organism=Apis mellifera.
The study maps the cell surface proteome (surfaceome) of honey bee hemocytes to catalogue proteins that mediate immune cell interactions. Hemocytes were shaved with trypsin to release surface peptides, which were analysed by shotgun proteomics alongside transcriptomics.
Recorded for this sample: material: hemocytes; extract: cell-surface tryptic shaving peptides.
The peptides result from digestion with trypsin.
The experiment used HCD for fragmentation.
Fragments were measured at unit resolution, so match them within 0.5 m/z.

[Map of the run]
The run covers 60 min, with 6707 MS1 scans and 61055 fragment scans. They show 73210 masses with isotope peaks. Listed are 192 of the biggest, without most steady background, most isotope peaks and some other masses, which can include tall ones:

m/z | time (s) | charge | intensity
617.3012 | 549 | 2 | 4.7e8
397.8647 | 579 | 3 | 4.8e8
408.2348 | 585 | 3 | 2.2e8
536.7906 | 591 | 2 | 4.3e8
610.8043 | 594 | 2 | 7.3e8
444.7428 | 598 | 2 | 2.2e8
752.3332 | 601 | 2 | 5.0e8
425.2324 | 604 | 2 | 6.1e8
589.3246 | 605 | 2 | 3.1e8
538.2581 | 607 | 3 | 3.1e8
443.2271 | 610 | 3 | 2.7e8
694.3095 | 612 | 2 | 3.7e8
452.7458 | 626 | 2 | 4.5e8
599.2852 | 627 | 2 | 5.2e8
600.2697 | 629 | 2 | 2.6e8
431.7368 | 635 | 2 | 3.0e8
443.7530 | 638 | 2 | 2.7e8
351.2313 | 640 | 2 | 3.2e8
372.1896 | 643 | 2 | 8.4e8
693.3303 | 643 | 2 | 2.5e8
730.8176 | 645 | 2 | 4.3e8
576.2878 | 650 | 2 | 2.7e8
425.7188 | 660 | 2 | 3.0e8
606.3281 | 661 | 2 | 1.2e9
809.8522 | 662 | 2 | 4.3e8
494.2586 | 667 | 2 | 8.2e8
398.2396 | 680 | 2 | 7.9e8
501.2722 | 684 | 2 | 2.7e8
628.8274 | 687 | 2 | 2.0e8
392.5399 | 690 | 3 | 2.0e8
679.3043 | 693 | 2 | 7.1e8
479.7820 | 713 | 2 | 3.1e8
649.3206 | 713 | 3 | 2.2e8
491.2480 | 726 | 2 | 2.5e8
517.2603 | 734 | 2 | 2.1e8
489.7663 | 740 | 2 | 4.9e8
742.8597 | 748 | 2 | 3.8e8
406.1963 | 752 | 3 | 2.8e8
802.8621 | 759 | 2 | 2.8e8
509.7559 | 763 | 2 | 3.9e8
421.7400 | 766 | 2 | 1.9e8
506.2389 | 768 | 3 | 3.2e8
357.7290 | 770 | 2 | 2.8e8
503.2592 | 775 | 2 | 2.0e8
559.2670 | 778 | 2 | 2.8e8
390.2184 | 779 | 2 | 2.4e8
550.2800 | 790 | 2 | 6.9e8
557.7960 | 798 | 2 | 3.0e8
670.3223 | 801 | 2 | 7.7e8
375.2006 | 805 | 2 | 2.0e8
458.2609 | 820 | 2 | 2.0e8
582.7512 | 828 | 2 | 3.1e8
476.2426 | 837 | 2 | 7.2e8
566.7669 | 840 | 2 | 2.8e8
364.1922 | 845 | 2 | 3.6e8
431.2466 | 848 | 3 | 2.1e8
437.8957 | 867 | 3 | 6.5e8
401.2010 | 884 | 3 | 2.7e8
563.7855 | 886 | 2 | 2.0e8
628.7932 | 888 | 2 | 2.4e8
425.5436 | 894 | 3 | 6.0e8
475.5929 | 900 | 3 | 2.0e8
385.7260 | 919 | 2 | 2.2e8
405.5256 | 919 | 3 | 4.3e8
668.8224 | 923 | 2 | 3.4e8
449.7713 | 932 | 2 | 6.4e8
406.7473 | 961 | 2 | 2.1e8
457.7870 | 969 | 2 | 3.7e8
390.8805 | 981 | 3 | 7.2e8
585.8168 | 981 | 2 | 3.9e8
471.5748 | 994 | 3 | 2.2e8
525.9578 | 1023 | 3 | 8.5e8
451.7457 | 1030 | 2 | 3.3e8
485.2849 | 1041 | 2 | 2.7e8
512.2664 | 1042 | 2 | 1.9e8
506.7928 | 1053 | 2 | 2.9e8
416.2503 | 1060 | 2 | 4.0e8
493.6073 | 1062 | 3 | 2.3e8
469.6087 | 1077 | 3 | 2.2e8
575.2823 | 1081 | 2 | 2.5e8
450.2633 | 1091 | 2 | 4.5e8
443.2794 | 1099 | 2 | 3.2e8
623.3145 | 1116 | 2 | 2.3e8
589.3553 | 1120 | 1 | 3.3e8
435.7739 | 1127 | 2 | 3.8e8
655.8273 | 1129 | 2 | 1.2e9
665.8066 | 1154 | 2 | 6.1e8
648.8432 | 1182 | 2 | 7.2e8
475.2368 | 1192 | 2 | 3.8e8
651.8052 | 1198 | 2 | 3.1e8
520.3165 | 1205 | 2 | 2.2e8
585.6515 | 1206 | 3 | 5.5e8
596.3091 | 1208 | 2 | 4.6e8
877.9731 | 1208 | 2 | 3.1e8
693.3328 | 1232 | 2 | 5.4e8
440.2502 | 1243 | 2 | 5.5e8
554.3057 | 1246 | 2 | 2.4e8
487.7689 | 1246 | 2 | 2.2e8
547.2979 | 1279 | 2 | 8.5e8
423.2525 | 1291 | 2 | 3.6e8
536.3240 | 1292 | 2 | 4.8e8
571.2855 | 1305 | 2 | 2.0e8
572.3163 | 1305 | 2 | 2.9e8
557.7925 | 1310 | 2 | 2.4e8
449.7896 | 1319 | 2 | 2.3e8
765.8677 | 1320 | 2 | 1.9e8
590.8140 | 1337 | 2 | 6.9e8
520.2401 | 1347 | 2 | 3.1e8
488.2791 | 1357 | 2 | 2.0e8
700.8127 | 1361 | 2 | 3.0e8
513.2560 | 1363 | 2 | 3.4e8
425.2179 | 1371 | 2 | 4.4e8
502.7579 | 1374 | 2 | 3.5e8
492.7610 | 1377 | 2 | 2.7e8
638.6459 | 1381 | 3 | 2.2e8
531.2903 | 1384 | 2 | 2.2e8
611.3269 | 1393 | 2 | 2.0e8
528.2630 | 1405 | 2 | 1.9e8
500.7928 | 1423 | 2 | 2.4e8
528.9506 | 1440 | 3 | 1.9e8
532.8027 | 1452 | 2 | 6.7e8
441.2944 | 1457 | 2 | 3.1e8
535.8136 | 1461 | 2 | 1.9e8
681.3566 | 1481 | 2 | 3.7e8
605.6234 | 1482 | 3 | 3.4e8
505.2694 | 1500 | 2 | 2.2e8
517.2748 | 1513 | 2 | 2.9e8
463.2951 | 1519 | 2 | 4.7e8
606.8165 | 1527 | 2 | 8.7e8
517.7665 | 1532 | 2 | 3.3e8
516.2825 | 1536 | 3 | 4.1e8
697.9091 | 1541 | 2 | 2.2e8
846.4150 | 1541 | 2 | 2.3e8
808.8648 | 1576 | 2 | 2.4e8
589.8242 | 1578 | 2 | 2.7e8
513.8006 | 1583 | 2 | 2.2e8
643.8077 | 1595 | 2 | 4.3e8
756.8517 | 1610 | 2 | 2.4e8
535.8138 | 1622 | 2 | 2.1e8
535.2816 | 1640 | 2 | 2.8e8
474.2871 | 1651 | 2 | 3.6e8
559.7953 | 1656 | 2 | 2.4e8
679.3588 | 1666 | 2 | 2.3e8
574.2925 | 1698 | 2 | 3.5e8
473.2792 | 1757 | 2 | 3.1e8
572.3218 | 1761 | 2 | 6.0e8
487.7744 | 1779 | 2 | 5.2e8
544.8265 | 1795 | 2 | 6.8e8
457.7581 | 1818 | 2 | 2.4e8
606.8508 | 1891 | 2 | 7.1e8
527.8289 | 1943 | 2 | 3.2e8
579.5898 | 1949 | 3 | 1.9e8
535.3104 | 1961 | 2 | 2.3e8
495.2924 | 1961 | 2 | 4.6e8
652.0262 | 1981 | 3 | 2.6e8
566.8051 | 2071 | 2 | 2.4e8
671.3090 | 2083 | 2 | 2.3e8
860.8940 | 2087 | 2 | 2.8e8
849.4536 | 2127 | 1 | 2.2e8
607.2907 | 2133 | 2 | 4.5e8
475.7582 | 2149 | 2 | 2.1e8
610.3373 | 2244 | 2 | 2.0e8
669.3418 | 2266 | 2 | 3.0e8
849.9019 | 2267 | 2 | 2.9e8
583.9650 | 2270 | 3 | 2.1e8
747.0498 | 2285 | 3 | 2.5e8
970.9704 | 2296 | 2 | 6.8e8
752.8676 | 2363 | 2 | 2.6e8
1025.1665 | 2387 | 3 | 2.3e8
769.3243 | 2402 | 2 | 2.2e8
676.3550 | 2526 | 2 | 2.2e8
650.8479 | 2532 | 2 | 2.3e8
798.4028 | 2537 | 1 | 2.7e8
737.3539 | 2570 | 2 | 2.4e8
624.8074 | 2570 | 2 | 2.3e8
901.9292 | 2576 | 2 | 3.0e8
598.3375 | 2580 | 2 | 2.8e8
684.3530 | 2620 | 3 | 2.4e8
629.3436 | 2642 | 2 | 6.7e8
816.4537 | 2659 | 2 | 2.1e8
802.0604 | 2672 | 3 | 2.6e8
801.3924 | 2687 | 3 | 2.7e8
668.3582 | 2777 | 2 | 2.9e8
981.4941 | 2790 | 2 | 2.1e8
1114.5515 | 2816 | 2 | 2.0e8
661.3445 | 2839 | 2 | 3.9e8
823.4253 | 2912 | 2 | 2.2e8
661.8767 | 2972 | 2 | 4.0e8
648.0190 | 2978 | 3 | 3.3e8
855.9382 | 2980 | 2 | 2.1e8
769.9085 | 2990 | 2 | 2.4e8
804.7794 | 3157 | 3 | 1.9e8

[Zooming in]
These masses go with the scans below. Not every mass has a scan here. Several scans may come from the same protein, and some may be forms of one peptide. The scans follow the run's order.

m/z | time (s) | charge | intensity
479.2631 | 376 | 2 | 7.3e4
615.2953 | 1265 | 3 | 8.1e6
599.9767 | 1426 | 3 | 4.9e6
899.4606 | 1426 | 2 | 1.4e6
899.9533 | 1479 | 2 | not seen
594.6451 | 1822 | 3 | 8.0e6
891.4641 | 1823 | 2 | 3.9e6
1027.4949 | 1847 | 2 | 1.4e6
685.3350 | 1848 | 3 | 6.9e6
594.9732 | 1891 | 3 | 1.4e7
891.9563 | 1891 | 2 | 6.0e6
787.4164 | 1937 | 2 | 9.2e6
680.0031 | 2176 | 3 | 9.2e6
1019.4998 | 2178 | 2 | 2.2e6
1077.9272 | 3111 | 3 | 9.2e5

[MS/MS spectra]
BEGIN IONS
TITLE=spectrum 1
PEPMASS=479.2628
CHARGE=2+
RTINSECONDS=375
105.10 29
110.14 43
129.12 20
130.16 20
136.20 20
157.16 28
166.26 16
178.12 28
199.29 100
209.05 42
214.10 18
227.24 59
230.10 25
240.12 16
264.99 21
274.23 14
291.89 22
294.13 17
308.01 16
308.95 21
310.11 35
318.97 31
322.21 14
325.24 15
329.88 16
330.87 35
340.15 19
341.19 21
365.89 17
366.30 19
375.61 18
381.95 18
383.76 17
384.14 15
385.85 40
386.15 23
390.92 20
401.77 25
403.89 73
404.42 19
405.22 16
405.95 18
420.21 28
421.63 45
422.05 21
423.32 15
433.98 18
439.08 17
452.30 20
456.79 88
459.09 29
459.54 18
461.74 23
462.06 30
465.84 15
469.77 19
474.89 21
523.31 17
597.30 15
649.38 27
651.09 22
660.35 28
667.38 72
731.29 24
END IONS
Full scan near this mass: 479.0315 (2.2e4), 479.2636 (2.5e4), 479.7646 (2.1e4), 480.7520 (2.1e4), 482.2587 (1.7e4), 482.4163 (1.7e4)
What it could be:
1. IIAHTQM[+15.9949]K (fairly confident)
Protein: 60S ribosomal protein L3 (LOC552445, A0A7M7TG21)
Fragment annotation:
| m/z | ion |
|---|---|
| 110.14 | imm H |
| 129.12 | y1-H2O |
| 130.16 | y1-NH3 |
| 199.29 | a2 |
| 227.24 | b2 |
| 294.13 | y2 |
| 330.87 | y5++ |
| 422.05 | y3 |
| 523.31 | y4 |
| 660.35 | y5 |
| 731.29 | y6 |

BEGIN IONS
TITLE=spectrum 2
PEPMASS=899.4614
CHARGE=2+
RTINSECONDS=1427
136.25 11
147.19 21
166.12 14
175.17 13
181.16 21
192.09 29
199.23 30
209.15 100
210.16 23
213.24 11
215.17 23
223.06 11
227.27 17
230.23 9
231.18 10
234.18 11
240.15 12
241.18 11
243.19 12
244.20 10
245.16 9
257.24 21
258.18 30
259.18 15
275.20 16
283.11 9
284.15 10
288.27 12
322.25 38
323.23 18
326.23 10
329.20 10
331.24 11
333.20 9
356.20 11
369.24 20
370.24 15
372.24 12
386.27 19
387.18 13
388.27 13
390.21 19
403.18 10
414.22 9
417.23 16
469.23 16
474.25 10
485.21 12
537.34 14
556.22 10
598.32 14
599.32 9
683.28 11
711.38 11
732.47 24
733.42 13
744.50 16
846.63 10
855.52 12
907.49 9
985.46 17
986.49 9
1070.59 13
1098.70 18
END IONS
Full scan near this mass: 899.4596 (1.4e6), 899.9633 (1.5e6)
What it could be:
1. AHIM[+15.9949]EIQLNGGTIEQK (confident)
Protein: 60S ribosomal protein L3 (LOC552445, A0A7M7TG21)
Fragment annotation:
| m/z | ion |
|---|---|
| 147.19 | y1 |
| 181.16 | a2 |
| 209.15 | b2 |
| 257.24 | y2-H2O |
| 258.18 | y2-NH3 |
| 275.20 | y2 |
| 322.25 | b3 |
| 386.27 | y3-H2O |
| 469.23 | b4 |
| 598.32 | b5 |
| 711.38 | b6 |
| 732.47 | y7 |
| 733.42 | y7 13C |
| 1070.59 | y10-NH3 |

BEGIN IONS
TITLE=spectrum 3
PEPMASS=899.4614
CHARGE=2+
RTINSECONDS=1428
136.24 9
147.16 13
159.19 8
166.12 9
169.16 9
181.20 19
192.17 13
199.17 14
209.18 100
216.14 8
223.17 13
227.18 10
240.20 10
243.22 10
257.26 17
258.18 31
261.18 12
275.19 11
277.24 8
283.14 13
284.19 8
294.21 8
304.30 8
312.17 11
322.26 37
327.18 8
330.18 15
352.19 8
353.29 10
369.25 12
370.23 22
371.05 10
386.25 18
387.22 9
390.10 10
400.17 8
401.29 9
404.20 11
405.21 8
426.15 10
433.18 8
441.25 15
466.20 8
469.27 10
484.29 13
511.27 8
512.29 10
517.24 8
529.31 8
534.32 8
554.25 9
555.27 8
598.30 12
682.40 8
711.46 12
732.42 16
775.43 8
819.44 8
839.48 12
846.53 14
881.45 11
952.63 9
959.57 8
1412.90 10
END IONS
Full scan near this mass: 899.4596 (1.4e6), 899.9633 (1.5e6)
The same precursor as scan 2 and at about the same time. Shared peaks include scan 2's b2, b3, b4, b5, b6, y1, y2 and y7.
What it could be:
1. AHIM[+15.9949]EIQLNGGTIEQK (confident)
Protein: 60S ribosomal protein L3 (LOC552445, A0A7M7TG21)
Fragment annotation:
| m/z | ion |
|---|---|
| 147.16 | y1 |
| 181.20 | a2 |
| 209.18 | b2 |
| 257.26 | y2-H2O |
| 258.18 | y2-NH3 |
| 275.19 | y2 |
| 294.21 | a3 |
| 304.30 | b3-H2O |
| 322.26 | b3 |
| 386.25 | y3-H2O |
| 404.20 | y3 |
| 441.25 | a4 |
| 469.27 | b4 |
| 517.24 | y4 |
| 598.30 | b5 |
| 711.46 | b6 |
| 732.42 | y7 |
| 839.48 | b7 |
| 846.53 | y8 |
| 952.63 | b8 |
| 959.57 | y9 |

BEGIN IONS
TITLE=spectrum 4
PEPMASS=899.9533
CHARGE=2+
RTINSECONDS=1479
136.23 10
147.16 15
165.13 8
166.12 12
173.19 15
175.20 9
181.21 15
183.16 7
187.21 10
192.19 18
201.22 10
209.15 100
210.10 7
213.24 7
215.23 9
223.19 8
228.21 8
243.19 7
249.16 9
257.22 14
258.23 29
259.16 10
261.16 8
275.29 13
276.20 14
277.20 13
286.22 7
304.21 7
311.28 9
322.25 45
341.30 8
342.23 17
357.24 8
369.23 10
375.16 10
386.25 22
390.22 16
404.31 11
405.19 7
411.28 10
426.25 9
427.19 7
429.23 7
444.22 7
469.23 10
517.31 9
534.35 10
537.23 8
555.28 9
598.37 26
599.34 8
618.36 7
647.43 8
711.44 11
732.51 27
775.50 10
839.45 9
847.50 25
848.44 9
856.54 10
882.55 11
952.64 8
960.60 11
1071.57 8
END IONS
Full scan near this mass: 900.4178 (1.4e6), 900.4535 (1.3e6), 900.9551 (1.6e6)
Relative to scan 2, this peptide measures about 0.98 Da heavier. Shared peaks include that scan's b2, b3, b4, b5, b6, y1, y2 and y7.
What it could be:
1. AHIM[+15.9949]EIQLN[+0.9840]GGTIEQK (confident)
Protein: 60S ribosomal protein L3 (LOC552445, A0A7M7TG21)
Fragment annotation:
| m/z | ion |
|---|---|
| 147.16 | y1 |
| 181.21 | a2 |
| 209.15 | b2 |
| 257.22 | y2-H2O |
| 258.23 | y2-NH3 |
| 275.29 | y2 |
| 304.21 | b3-H2O |
| 322.25 | b3 |
| 386.25 | y3-H2O |
| 404.31 | y3 |
| 469.23 | b4 |
| 517.31 | y4 |
| 534.35 | b9++ |
| 598.37 | b5 |
| 599.34 | b5 13C |
| 618.36 | y5 |
| 711.44 | b6 |
| 732.51 | y7 |
| 839.45 | b7 |
| 847.50 | y8 |
| 848.44 | y8 13C |
| 952.64 | b8 |
| 960.60 | y9 |
| 1071.57 | y10-NH3 |

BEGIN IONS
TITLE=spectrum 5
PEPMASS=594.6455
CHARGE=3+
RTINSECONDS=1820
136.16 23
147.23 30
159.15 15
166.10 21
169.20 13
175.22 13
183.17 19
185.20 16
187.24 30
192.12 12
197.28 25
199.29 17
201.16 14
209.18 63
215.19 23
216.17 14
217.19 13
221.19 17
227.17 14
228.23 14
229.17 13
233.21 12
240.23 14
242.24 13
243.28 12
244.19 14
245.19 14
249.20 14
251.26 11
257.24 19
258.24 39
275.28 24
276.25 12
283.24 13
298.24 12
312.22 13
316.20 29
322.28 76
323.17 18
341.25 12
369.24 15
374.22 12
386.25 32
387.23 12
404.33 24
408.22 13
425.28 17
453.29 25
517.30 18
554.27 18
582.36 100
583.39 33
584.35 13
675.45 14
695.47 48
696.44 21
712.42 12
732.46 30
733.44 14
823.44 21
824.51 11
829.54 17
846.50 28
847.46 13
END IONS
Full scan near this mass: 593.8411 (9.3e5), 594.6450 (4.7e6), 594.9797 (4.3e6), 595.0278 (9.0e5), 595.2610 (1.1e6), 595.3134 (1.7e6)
Compared with scan 2, the neutral mass is about 15.99 Da lighter. Recurring here: scan 2's b2, b3, y1, y2 and y7. Moved by the same mass: that scan's b4 to 453.29, b5 to 582.36, b6 to 695.47.
What it could be:
1. AHIMEIQLNGGTIEQK (confident)
Protein: 60S ribosomal protein L3 (LOC552445, A0A7M7TG21)
Fragment annotation:
| m/z | ion |
|---|---|
| 147.23 | y1 |
| 209.18 | b2 |
| 227.17 | b4++ |
| 257.24 | y2-H2O |
| 258.24 | y2-NH3 |
| 275.28 | y2 |
| 322.28 | b3 |
| 386.25 | y3-H2O |
| 404.33 | y3 |
| 425.28 | a4 |
| 453.29 | b4 |
| 517.30 | y4 |
| 554.27 | b10++ or a5 |
| 582.36 | b5 |
| 583.39 | b5 13C |
| 675.45 | y6 |
| 695.47 | b6 |
| 696.44 | b6 13C |
| 732.46 | y7 |
| 733.44 | y7 13C |
| 823.44 | b7 |
| 824.51 | b7 13C |
| 846.50 | y8 |
| 847.46 | y8 13C |

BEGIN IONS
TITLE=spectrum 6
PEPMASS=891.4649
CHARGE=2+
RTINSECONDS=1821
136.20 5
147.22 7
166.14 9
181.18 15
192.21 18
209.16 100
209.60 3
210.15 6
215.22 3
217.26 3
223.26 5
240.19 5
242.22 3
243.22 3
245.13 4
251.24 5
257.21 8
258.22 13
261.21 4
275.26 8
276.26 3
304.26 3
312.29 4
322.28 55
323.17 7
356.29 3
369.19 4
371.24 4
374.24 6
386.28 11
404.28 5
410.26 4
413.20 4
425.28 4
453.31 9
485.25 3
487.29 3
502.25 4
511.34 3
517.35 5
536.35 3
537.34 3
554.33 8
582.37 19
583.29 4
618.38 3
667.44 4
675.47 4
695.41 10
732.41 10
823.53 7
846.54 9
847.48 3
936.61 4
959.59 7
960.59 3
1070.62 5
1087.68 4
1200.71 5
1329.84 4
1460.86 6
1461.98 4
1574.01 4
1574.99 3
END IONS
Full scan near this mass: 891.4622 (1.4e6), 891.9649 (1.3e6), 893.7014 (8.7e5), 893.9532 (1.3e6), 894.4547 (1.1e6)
Same neutral mass as scan 5, in a different charge state and at about the same time. Shared peaks include scan 5's b7, y1, y2, y3, y4, y6, y7 and y8.
What it could be:
1. AHIMEIQLNGGTIEQK (confident)
Protein: 60S ribosomal protein L3 (LOC552445, A0A7M7TG21)
Fragment annotation:
| m/z | ion |
|---|---|
| 147.22 | y1 |
| 181.18 | a2 |
| 192.21 | b2-NH3 |
| 209.16 | b2 |
| 257.21 | y2-H2O |
| 258.22 | y2-NH3 |
| 275.26 | y2 |
| 304.26 | b3-H2O |
| 322.28 | b3 |
| 386.28 | y3-H2O |
| 404.28 | y3 |
| 425.28 | a4 |
| 453.31 | b4 |
| 517.35 | y4 |
| 554.33 | a5 |
| 582.37 | b5 |
| 583.29 | b5 13C |
| 618.38 | y5 |
| 667.44 | a6 |
| 675.47 | y6 |
| 695.41 | b6 |
| 732.41 | y7 |
| 823.53 | b7 |
| 846.54 | y8 |
| 847.48 | y8 13C |
| 936.61 | b8 |
| 959.59 | y9 |
| 960.59 | y9 13C |
| 1070.62 | y10-NH3 |
| 1087.68 | y10 |
| 1200.71 | y11 |
| 1329.84 | y12 |
| 1460.86 | y13 |
| 1461.98 | y13 13C |
| 1574.01 | y14 |
| 1574.99 | y14 13C |

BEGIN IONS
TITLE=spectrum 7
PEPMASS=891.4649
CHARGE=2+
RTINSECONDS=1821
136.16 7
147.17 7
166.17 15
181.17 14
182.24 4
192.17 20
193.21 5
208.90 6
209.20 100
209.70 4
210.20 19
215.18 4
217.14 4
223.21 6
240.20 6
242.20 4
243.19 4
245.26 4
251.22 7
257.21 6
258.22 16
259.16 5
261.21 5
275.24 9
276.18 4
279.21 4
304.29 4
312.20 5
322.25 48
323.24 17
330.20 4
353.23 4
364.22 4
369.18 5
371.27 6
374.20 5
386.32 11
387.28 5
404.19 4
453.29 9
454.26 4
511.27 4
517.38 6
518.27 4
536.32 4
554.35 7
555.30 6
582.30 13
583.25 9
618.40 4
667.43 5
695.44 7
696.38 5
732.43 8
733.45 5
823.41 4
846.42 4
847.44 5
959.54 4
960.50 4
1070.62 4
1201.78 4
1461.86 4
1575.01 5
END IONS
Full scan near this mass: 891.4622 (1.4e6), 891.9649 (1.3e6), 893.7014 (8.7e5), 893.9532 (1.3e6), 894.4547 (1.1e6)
The same precursor as scan 6 and at about the same time. The peaks in common include that scan's y1, y2, y3, y4, y5, y7, y8 and y9.
What it could be:
1. AHIMEIQLNGGTIEQK (confident)
Protein: 60S ribosomal protein L3 (LOC552445, A0A7M7TG21)
Fragment annotation:
| m/z | ion |
|---|---|
| 147.17 | y1 |
| 181.17 | a2 |
| 192.17 | b2-NH3 |
| 209.20 | b2 |
| 257.21 | y2-H2O |
| 258.22 | y2-NH3 |
| 275.24 | y2 |
| 304.29 | b3-H2O |
| 322.25 | b3 |
| 386.32 | y3-H2O |
| 404.19 | y3 |
| 453.29 | b4 |
| 517.38 | y4 |
| 554.35 | a5 |
| 582.30 | b5 |
| 618.40 | y5 |
| 667.43 | a6 |
| 695.44 | b6 |
| 732.43 | y7 |
| 733.45 | y7 13C |
| 823.41 | b7 |
| 846.42 | y8 |
| 959.54 | y9 |
| 1070.62 | y10-NH3 |

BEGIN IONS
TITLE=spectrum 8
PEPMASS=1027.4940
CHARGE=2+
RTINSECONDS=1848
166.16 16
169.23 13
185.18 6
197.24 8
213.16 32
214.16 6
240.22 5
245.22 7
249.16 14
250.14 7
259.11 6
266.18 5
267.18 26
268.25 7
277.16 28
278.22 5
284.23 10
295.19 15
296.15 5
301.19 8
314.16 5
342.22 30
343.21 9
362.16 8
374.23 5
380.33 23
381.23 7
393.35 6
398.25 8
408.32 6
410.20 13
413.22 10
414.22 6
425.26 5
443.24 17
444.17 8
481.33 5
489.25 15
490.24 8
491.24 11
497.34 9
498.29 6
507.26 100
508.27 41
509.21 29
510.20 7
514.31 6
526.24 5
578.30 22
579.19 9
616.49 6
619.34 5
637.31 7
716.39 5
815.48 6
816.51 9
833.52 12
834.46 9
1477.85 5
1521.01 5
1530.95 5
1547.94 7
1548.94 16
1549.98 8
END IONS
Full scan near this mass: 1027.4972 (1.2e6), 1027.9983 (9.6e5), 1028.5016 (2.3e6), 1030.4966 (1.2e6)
What it could be:
1. EHLEKPVPVSNVFAPDEM[+15.9949] (confident)
Protein: 60S ribosomal protein L3 (LOC552445, A0A7M7TG21)
Fragment annotation:
| m/z | ion |
|---|---|
| 166.16 | y1 |
| 249.16 | b2-H2O |
| 267.18 | b2 |
| 277.16 | y2-H2O |
| 295.19 | y2 |
| 362.16 | b3-H2O |
| 380.33 | b3 |
| 381.23 | b3 13C |
| 410.20 | y3 |
| 481.33 | a4 |
| 489.25 | y4-H2O |
| 491.24 | b4-H2O |
| 507.26 | y4 |
| 508.27 | y4 13C |
| 578.30 | y5 |
| 579.19 | y5 13C |
| 619.34 | b5-H2O |
| 637.31 | b5 |
| 716.39 | b6-H2O |
| 815.48 | b7-H2O |
| 816.51 | b7-NH3 |
| 833.52 | b7 |
| 1530.95 | b14-NH3 |
| 1547.94 | b14 |

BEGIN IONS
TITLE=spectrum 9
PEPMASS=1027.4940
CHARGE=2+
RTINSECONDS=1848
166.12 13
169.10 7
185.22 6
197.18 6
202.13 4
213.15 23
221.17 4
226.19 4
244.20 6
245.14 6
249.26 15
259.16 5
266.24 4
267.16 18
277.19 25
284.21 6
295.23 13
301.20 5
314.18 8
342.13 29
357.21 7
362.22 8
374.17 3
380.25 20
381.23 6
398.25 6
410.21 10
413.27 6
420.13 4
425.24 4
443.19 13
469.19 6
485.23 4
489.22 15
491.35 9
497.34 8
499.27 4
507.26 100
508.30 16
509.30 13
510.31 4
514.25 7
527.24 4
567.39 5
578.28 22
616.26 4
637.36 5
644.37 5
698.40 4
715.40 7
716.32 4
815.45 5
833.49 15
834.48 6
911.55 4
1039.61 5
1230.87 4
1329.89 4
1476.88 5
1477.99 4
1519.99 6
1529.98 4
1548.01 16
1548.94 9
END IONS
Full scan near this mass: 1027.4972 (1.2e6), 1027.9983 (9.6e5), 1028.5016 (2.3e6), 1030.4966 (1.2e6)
The same precursor as scan 8 and at about the same time. The peaks in common include scan 8's b5, b7, b14, y1, y2, y3, y4 and y5.
What it could be:
1. EHLEKPVPVSNVFAPDEM[+15.9949] (confident)
Protein: 60S ribosomal protein L3 (LOC552445, A0A7M7TG21)
Fragment annotation:
| m/z | ion |
|---|---|
| 166.12 | y1 |
| 249.26 | b2-H2O |
| 267.16 | b2 |
| 277.19 | y2-H2O |
| 295.23 | y2 |
| 362.22 | b3-H2O |
| 380.25 | b3 |
| 381.23 | b3 13C |
| 410.21 | y3 |
| 489.22 | y4-H2O |
| 491.35 | b4-H2O |
| 507.26 | y4 |
| 508.30 | y4 13C |
| 509.30 | b4 |
| 510.31 | b4 13C |
| 578.28 | y5 |
| 637.36 | b5 |
| 815.45 | b7-H2O |
| 833.49 | b7 |
| 834.48 | b7 13C |
| 1329.89 | b12 |
| 1476.88 | b13 |
| 1477.99 | b13 13C |
| 1529.98 | b14-H2O |
| 1548.01 | b14 |
| 1548.94 | b14 13C |

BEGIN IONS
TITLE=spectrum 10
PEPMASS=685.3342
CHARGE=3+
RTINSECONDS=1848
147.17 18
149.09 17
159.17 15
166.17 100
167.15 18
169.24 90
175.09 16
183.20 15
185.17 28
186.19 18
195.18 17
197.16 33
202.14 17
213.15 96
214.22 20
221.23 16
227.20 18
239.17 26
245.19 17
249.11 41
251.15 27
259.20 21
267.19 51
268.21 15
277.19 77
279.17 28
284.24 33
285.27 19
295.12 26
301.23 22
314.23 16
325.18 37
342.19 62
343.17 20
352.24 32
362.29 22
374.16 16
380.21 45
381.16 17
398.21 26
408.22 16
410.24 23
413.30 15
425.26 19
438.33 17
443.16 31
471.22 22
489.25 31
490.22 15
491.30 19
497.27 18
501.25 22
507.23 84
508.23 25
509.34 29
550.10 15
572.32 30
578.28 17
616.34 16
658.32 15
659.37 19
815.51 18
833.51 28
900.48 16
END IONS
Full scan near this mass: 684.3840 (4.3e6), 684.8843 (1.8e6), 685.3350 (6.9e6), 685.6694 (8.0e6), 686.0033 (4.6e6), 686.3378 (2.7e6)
Same neutral mass as scan 8, at another charge and at about the same time. Recurring here: scan 8's b2, b3, b7, y1, y2, y3, y4 and y5.
What it could be:
1. EHLEKPVPVSNVFAPDEM[+15.9949] (confident)
Protein: 60S ribosomal protein L3 (LOC552445, A0A7M7TG21)
Fragment annotation:
| m/z | ion |
|---|---|
| 166.17 | y1 |
| 239.17 | a2 |
| 249.11 | b2-H2O |
| 267.19 | b2 |
| 295.12 | y2 |
| 352.24 | a3 |
| 380.21 | b3 |
| 410.24 | y3 |
| 489.25 | y4-H2O |
| 491.30 | b4-H2O |
| 507.23 | y4 |
| 508.23 | y4 13C |
| 509.34 | b4 |
| 578.28 | y5 |
| 815.51 | b7-H2O |
| 833.51 | b7 |

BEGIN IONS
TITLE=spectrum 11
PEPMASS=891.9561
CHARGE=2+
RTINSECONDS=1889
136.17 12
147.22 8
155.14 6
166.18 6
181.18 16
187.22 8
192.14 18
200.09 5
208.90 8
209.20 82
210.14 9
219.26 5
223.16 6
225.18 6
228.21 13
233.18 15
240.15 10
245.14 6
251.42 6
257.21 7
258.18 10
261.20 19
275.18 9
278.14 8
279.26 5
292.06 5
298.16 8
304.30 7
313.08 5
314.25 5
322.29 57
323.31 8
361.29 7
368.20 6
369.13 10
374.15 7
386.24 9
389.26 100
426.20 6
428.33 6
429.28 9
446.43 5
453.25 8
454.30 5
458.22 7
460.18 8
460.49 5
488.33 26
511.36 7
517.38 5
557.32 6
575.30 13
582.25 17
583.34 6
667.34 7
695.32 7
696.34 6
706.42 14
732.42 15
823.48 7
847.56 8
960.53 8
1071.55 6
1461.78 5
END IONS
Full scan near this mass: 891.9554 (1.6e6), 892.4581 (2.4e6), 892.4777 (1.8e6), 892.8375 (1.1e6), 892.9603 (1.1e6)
Relative to scan 6, the neutral mass is about 0.98 Da heavier. Recurring here: that scan's b4, b5, b6, b7, y1, y2, y4 and y7.
What it could be:
1. AHIMEIQLN[+0.9840]GGTIEQK (confident)
Protein: 60S ribosomal protein L3 (LOC552445, A0A7M7TG21)
Fragment annotation:
| m/z | ion |
|---|---|
| 147.22 | y1 |
| 181.18 | a2 |
| 192.14 | b2-NH3 |
| 209.20 | b2 |
| 257.21 | y2-H2O |
| 258.18 | y2-NH3 |
| 275.18 | y2 |
| 304.30 | b3-H2O |
| 322.29 | b3 |
| 386.24 | y3-H2O |
| 453.25 | b4 |
| 517.38 | y4 |
| 582.25 | b5 |
| 583.34 | b5 13C |
| 667.34 | a6 |
| 695.32 | b6 |
| 732.42 | y7 |
| 823.48 | b7 |
| 960.53 | y9 |
| 1071.55 | y10-NH3 |
| 1461.78 | y13 |

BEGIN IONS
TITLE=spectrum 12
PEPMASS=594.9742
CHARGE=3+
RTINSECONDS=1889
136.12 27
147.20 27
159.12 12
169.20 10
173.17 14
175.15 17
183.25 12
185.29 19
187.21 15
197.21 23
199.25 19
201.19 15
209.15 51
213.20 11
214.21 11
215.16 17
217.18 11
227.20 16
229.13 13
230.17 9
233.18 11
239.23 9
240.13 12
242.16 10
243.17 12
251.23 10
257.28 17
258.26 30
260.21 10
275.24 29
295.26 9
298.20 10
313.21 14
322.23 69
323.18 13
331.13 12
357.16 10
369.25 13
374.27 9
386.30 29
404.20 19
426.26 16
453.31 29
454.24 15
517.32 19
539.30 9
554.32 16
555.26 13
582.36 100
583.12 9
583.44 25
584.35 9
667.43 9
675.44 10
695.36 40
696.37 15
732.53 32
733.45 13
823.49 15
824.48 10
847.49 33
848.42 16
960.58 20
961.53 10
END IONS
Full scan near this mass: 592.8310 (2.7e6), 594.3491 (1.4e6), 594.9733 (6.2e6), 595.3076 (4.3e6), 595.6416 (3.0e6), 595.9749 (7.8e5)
The same neutral mass as scan 11, at another charge and at about the same time. The peaks in common include scan 11's b5, b6, b7, y1, y2, y4, y7 and y9.
What it could be:
1. AHIMEIQLN[+0.9840]GGTIEQK (fairly confident)
Protein: 60S ribosomal protein L3 (LOC552445, A0A7M7TG21)
Fragment annotation:
| m/z | ion |
|---|---|
| 147.20 | y1 |
| 209.15 | b2 |
| 227.20 | b4++ |
| 258.26 | y2-NH3 |
| 275.24 | y2 |
| 322.23 | b3 |
| 386.30 | y3-H2O |
| 404.20 | y3 |
| 453.31 | b4 |
| 517.32 | y4 |
| 582.36 | b5 |
| 667.43 | a6 |
| 675.44 | y6 |
| 695.36 | b6 |
| 696.37 | b6 13C |
| 732.53 | y7 |
| 733.45 | y7 13C |
| 823.49 | b7 |
| 824.48 | b7 13C |
| 847.49 | y8 |
| 848.42 | y8 13C |
| 960.58 | y9 |
| 961.53 | y9 13C |

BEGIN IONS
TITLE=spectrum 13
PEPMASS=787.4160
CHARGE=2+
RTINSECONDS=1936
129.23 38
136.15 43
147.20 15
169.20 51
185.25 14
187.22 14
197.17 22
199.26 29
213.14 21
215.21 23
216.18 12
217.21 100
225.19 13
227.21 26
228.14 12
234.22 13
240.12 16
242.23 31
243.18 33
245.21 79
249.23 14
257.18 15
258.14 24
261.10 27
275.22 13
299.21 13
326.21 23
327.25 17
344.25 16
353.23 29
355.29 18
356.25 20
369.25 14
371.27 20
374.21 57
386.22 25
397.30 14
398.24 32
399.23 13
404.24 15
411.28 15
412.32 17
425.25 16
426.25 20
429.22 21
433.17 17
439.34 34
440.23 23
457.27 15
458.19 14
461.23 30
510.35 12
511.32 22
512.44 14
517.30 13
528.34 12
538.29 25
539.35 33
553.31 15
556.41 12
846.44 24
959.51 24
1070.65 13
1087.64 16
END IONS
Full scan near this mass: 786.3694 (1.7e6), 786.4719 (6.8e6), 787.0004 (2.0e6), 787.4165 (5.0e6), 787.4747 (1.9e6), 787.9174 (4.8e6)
Compared with scan 5, the neutral mass is about 208.10 Da lighter. Shared peaks include that scan's y1, y2, y3, y4 and y8. Moved by the same mass: scan 5's b4 to 245.21 (b2 here), b5 to 374.21 (b3 here).
What it could be:
1. IMEIQLNGGTIEQK (confident)
Protein: 60S ribosomal protein L3 (LOC552445, A0A7M7TG21)
Fragment annotation:
| m/z | ion |
|---|---|
| 129.23 | y1-H2O |
| 147.20 | y1 |
| 217.21 | a2 |
| 227.21 | b2-H2O |
| 245.21 | b2 |
| 257.18 | y2-H2O |
| 258.14 | y2-NH3 |
| 275.22 | y2 |
| 356.25 | b3-H2O |
| 374.21 | b3 |
| 386.22 | y3-H2O |
| 404.24 | y3 |
| 517.30 | y4 |
| 846.44 | y8 |
| 959.51 | y9 |
| 1087.64 | y10 |

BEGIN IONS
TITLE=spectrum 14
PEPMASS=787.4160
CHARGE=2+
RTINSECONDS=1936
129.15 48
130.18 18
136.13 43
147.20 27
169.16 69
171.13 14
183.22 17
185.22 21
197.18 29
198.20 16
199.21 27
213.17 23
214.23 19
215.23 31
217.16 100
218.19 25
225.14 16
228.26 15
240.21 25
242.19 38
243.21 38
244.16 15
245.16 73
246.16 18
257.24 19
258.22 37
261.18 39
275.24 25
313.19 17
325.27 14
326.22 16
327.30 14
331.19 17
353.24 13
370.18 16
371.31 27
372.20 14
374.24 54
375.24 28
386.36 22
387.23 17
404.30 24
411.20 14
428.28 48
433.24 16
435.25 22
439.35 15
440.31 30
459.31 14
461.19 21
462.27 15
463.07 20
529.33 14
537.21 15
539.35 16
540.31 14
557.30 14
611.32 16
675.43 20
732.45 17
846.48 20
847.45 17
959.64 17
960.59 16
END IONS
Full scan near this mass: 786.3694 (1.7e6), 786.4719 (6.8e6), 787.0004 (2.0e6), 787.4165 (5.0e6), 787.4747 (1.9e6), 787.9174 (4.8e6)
The same precursor as scan 13 and at about the same time. Recurring here: scan 13's b2, b3, y1, y2, y3, y8 and y9.
What it could be:
1. IMEIQLNGGTIEQK (confident)
Protein: 60S ribosomal protein L3 (LOC552445, A0A7M7TG21)
Fragment annotation:
| m/z | ion |
|---|---|
| 129.15 | y1-H2O |
| 147.20 | y1 |
| 217.16 | a2 |
| 245.16 | b2 |
| 257.24 | y2-H2O |
| 258.22 | y2-NH3 |
| 275.24 | y2 |
| 374.24 | b3 |
| 404.30 | y3 |
| 459.31 | a4 |
| 675.43 | y6 |
| 732.45 | y7 |
| 846.48 | y8 |
| 959.64 | y9 |

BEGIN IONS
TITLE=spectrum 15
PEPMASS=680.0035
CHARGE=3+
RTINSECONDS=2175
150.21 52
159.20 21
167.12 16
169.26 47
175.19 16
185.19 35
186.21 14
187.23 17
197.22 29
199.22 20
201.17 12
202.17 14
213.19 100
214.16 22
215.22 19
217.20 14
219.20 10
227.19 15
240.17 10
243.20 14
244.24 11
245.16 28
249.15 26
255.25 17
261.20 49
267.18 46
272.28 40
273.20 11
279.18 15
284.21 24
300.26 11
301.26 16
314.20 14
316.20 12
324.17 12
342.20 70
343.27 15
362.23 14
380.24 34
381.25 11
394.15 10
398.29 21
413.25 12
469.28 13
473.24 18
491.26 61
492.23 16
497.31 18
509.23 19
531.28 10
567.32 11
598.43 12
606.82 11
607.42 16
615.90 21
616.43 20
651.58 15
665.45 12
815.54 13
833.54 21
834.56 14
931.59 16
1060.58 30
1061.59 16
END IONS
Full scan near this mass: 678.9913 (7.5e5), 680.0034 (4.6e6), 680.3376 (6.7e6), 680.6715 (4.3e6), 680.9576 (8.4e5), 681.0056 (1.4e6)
Relative to scan 8, the neutral mass is about 15.98 Da lighter. The peaks in common include scan 8's b2, b3 and b7. Moved by the same mass: scan 8's y1 to 150.21, y2 to 279.18, y3 to 394.15, y4 to 491.26.
What it could be:
1. EHLEKPVPVSNVFAPDEM (confident)
Protein: 60S ribosomal protein L3 (LOC552445, A0A7M7TG21)
Fragment annotation:
| m/z | ion |
|---|---|
| 150.21 | y1 |
| 249.15 | b2-H2O |
| 255.25 | b4++ |
| 261.20 | y2-H2O |
| 267.18 | b2 |
| 279.18 | y2 |
| 362.23 | b3-H2O |
| 380.24 | b3 |
| 381.25 | b3 13C |
| 394.15 | y3 |
| 473.24 | y4-H2O |
| 491.26 | y4 |
| 492.23 | y4 13C |
| 509.23 | b4 |
| 615.90 | b11++ |
| 665.45 | b12++ |
| 815.54 | b7-H2O |
| 833.54 | b7 |
| 834.56 | b7 13C |

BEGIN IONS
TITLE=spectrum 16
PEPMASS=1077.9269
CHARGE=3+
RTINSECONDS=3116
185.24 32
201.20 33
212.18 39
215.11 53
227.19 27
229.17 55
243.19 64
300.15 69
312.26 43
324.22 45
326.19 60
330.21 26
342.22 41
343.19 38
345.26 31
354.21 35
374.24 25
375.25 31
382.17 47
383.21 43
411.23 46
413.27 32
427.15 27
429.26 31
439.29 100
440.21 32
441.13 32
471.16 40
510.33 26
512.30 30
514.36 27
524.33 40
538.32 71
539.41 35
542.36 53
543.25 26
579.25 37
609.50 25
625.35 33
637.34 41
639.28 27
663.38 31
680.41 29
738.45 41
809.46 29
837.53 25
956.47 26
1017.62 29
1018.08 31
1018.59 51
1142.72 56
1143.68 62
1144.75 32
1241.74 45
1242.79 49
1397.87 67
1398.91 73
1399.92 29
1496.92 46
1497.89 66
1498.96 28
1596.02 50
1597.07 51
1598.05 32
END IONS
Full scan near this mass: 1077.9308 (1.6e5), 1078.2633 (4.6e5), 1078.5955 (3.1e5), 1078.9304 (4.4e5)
What it could be:
1. EIVEAVTILETPPMIVVGVVGYIETPHGLR (confident)
Protein: 60S ribosomal protein L3 (LOC552445, A0A7M7TG21)
Fragment annotation:
| m/z | ion |
|---|---|
| 243.19 | b2 |
| 324.22 | b3-H2O |
| 342.22 | b3 |
| 345.26 | y3 |
| 514.36 | a5 |
| 524.33 | b5-H2O |
| 542.36 | b5 |
| 680.41 | y6 |
| 809.46 | y7 |
| 837.53 | b8-H2O |
| 1017.62 | y19++ |
| 1142.72 | y10 |
| 1241.74 | y11 |
| 1397.87 | y13 |
| 1398.91 | y13 13C |
| 1496.92 | y14 |
| 1596.02 | y15 |
| 1597.07 | y15 13C |

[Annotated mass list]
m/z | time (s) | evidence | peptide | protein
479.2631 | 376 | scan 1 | IIAHTQM[+15.9949]K | 60S ribosomal protein L3 (A0A7M7TG21)
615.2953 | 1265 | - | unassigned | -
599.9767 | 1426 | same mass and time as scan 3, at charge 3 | AHIM[+15.9949]EIQLNGGTIEQK | 60S ribosomal protein L3 (A0A7M7TG21)
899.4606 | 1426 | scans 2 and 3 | AHIM[+15.9949]EIQLNGGTIEQK | 60S ribosomal protein L3 (A0A7M7TG21)
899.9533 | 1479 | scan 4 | AHIM[+15.9949]EIQLN[+0.9840]GGTIEQK | 60S ribosomal protein L3 (A0A7M7TG21)
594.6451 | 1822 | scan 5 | AHIMEIQLNGGTIEQK | 60S ribosomal protein L3 (A0A7M7TG21)
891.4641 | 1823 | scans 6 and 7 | AHIMEIQLNGGTIEQK | 60S ribosomal protein L3 (A0A7M7TG21)
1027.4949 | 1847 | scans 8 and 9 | EHLEKPVPVSNVFAPDEM[+15.9949] | 60S ribosomal protein L3 (A0A7M7TG21)
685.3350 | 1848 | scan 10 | EHLEKPVPVSNVFAPDEM[+15.9949] | 60S ribosomal protein L3 (A0A7M7TG21)
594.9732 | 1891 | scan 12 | AHIMEIQLN[+0.9840]GGTIEQK | 60S ribosomal protein L3 (A0A7M7TG21)
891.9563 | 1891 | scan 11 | AHIMEIQLN[+0.9840]GGTIEQK | 60S ribosomal protein L3 (A0A7M7TG21)
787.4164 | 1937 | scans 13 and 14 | IMEIQLNGGTIEQK | 60S ribosomal protein L3 (A0A7M7TG21)
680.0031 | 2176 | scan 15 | EHLEKPVPVSNVFAPDEM | 60S ribosomal protein L3 (A0A7M7TG21)
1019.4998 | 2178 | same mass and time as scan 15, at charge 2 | EHLEKPVPVSNVFAPDEM | 60S ribosomal protein L3 (A0A7M7TG21)
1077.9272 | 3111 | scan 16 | EIVEAVTILETPPMIVVGVVGYIETPHGLR | 60S ribosomal protein L3 (A0A7M7TG21)

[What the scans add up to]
- Scans 1, 2, 3, 4, 5, 6, 7, 8, 9, 10, 11, 12, 13, 14, 15 and 16: 5 peptides of 60S ribosomal protein L3 (LOC552445, A0A7M7TG21). These scans cover residues 71-100, 162-169, 178-193 and 199-216 of its 415 residues.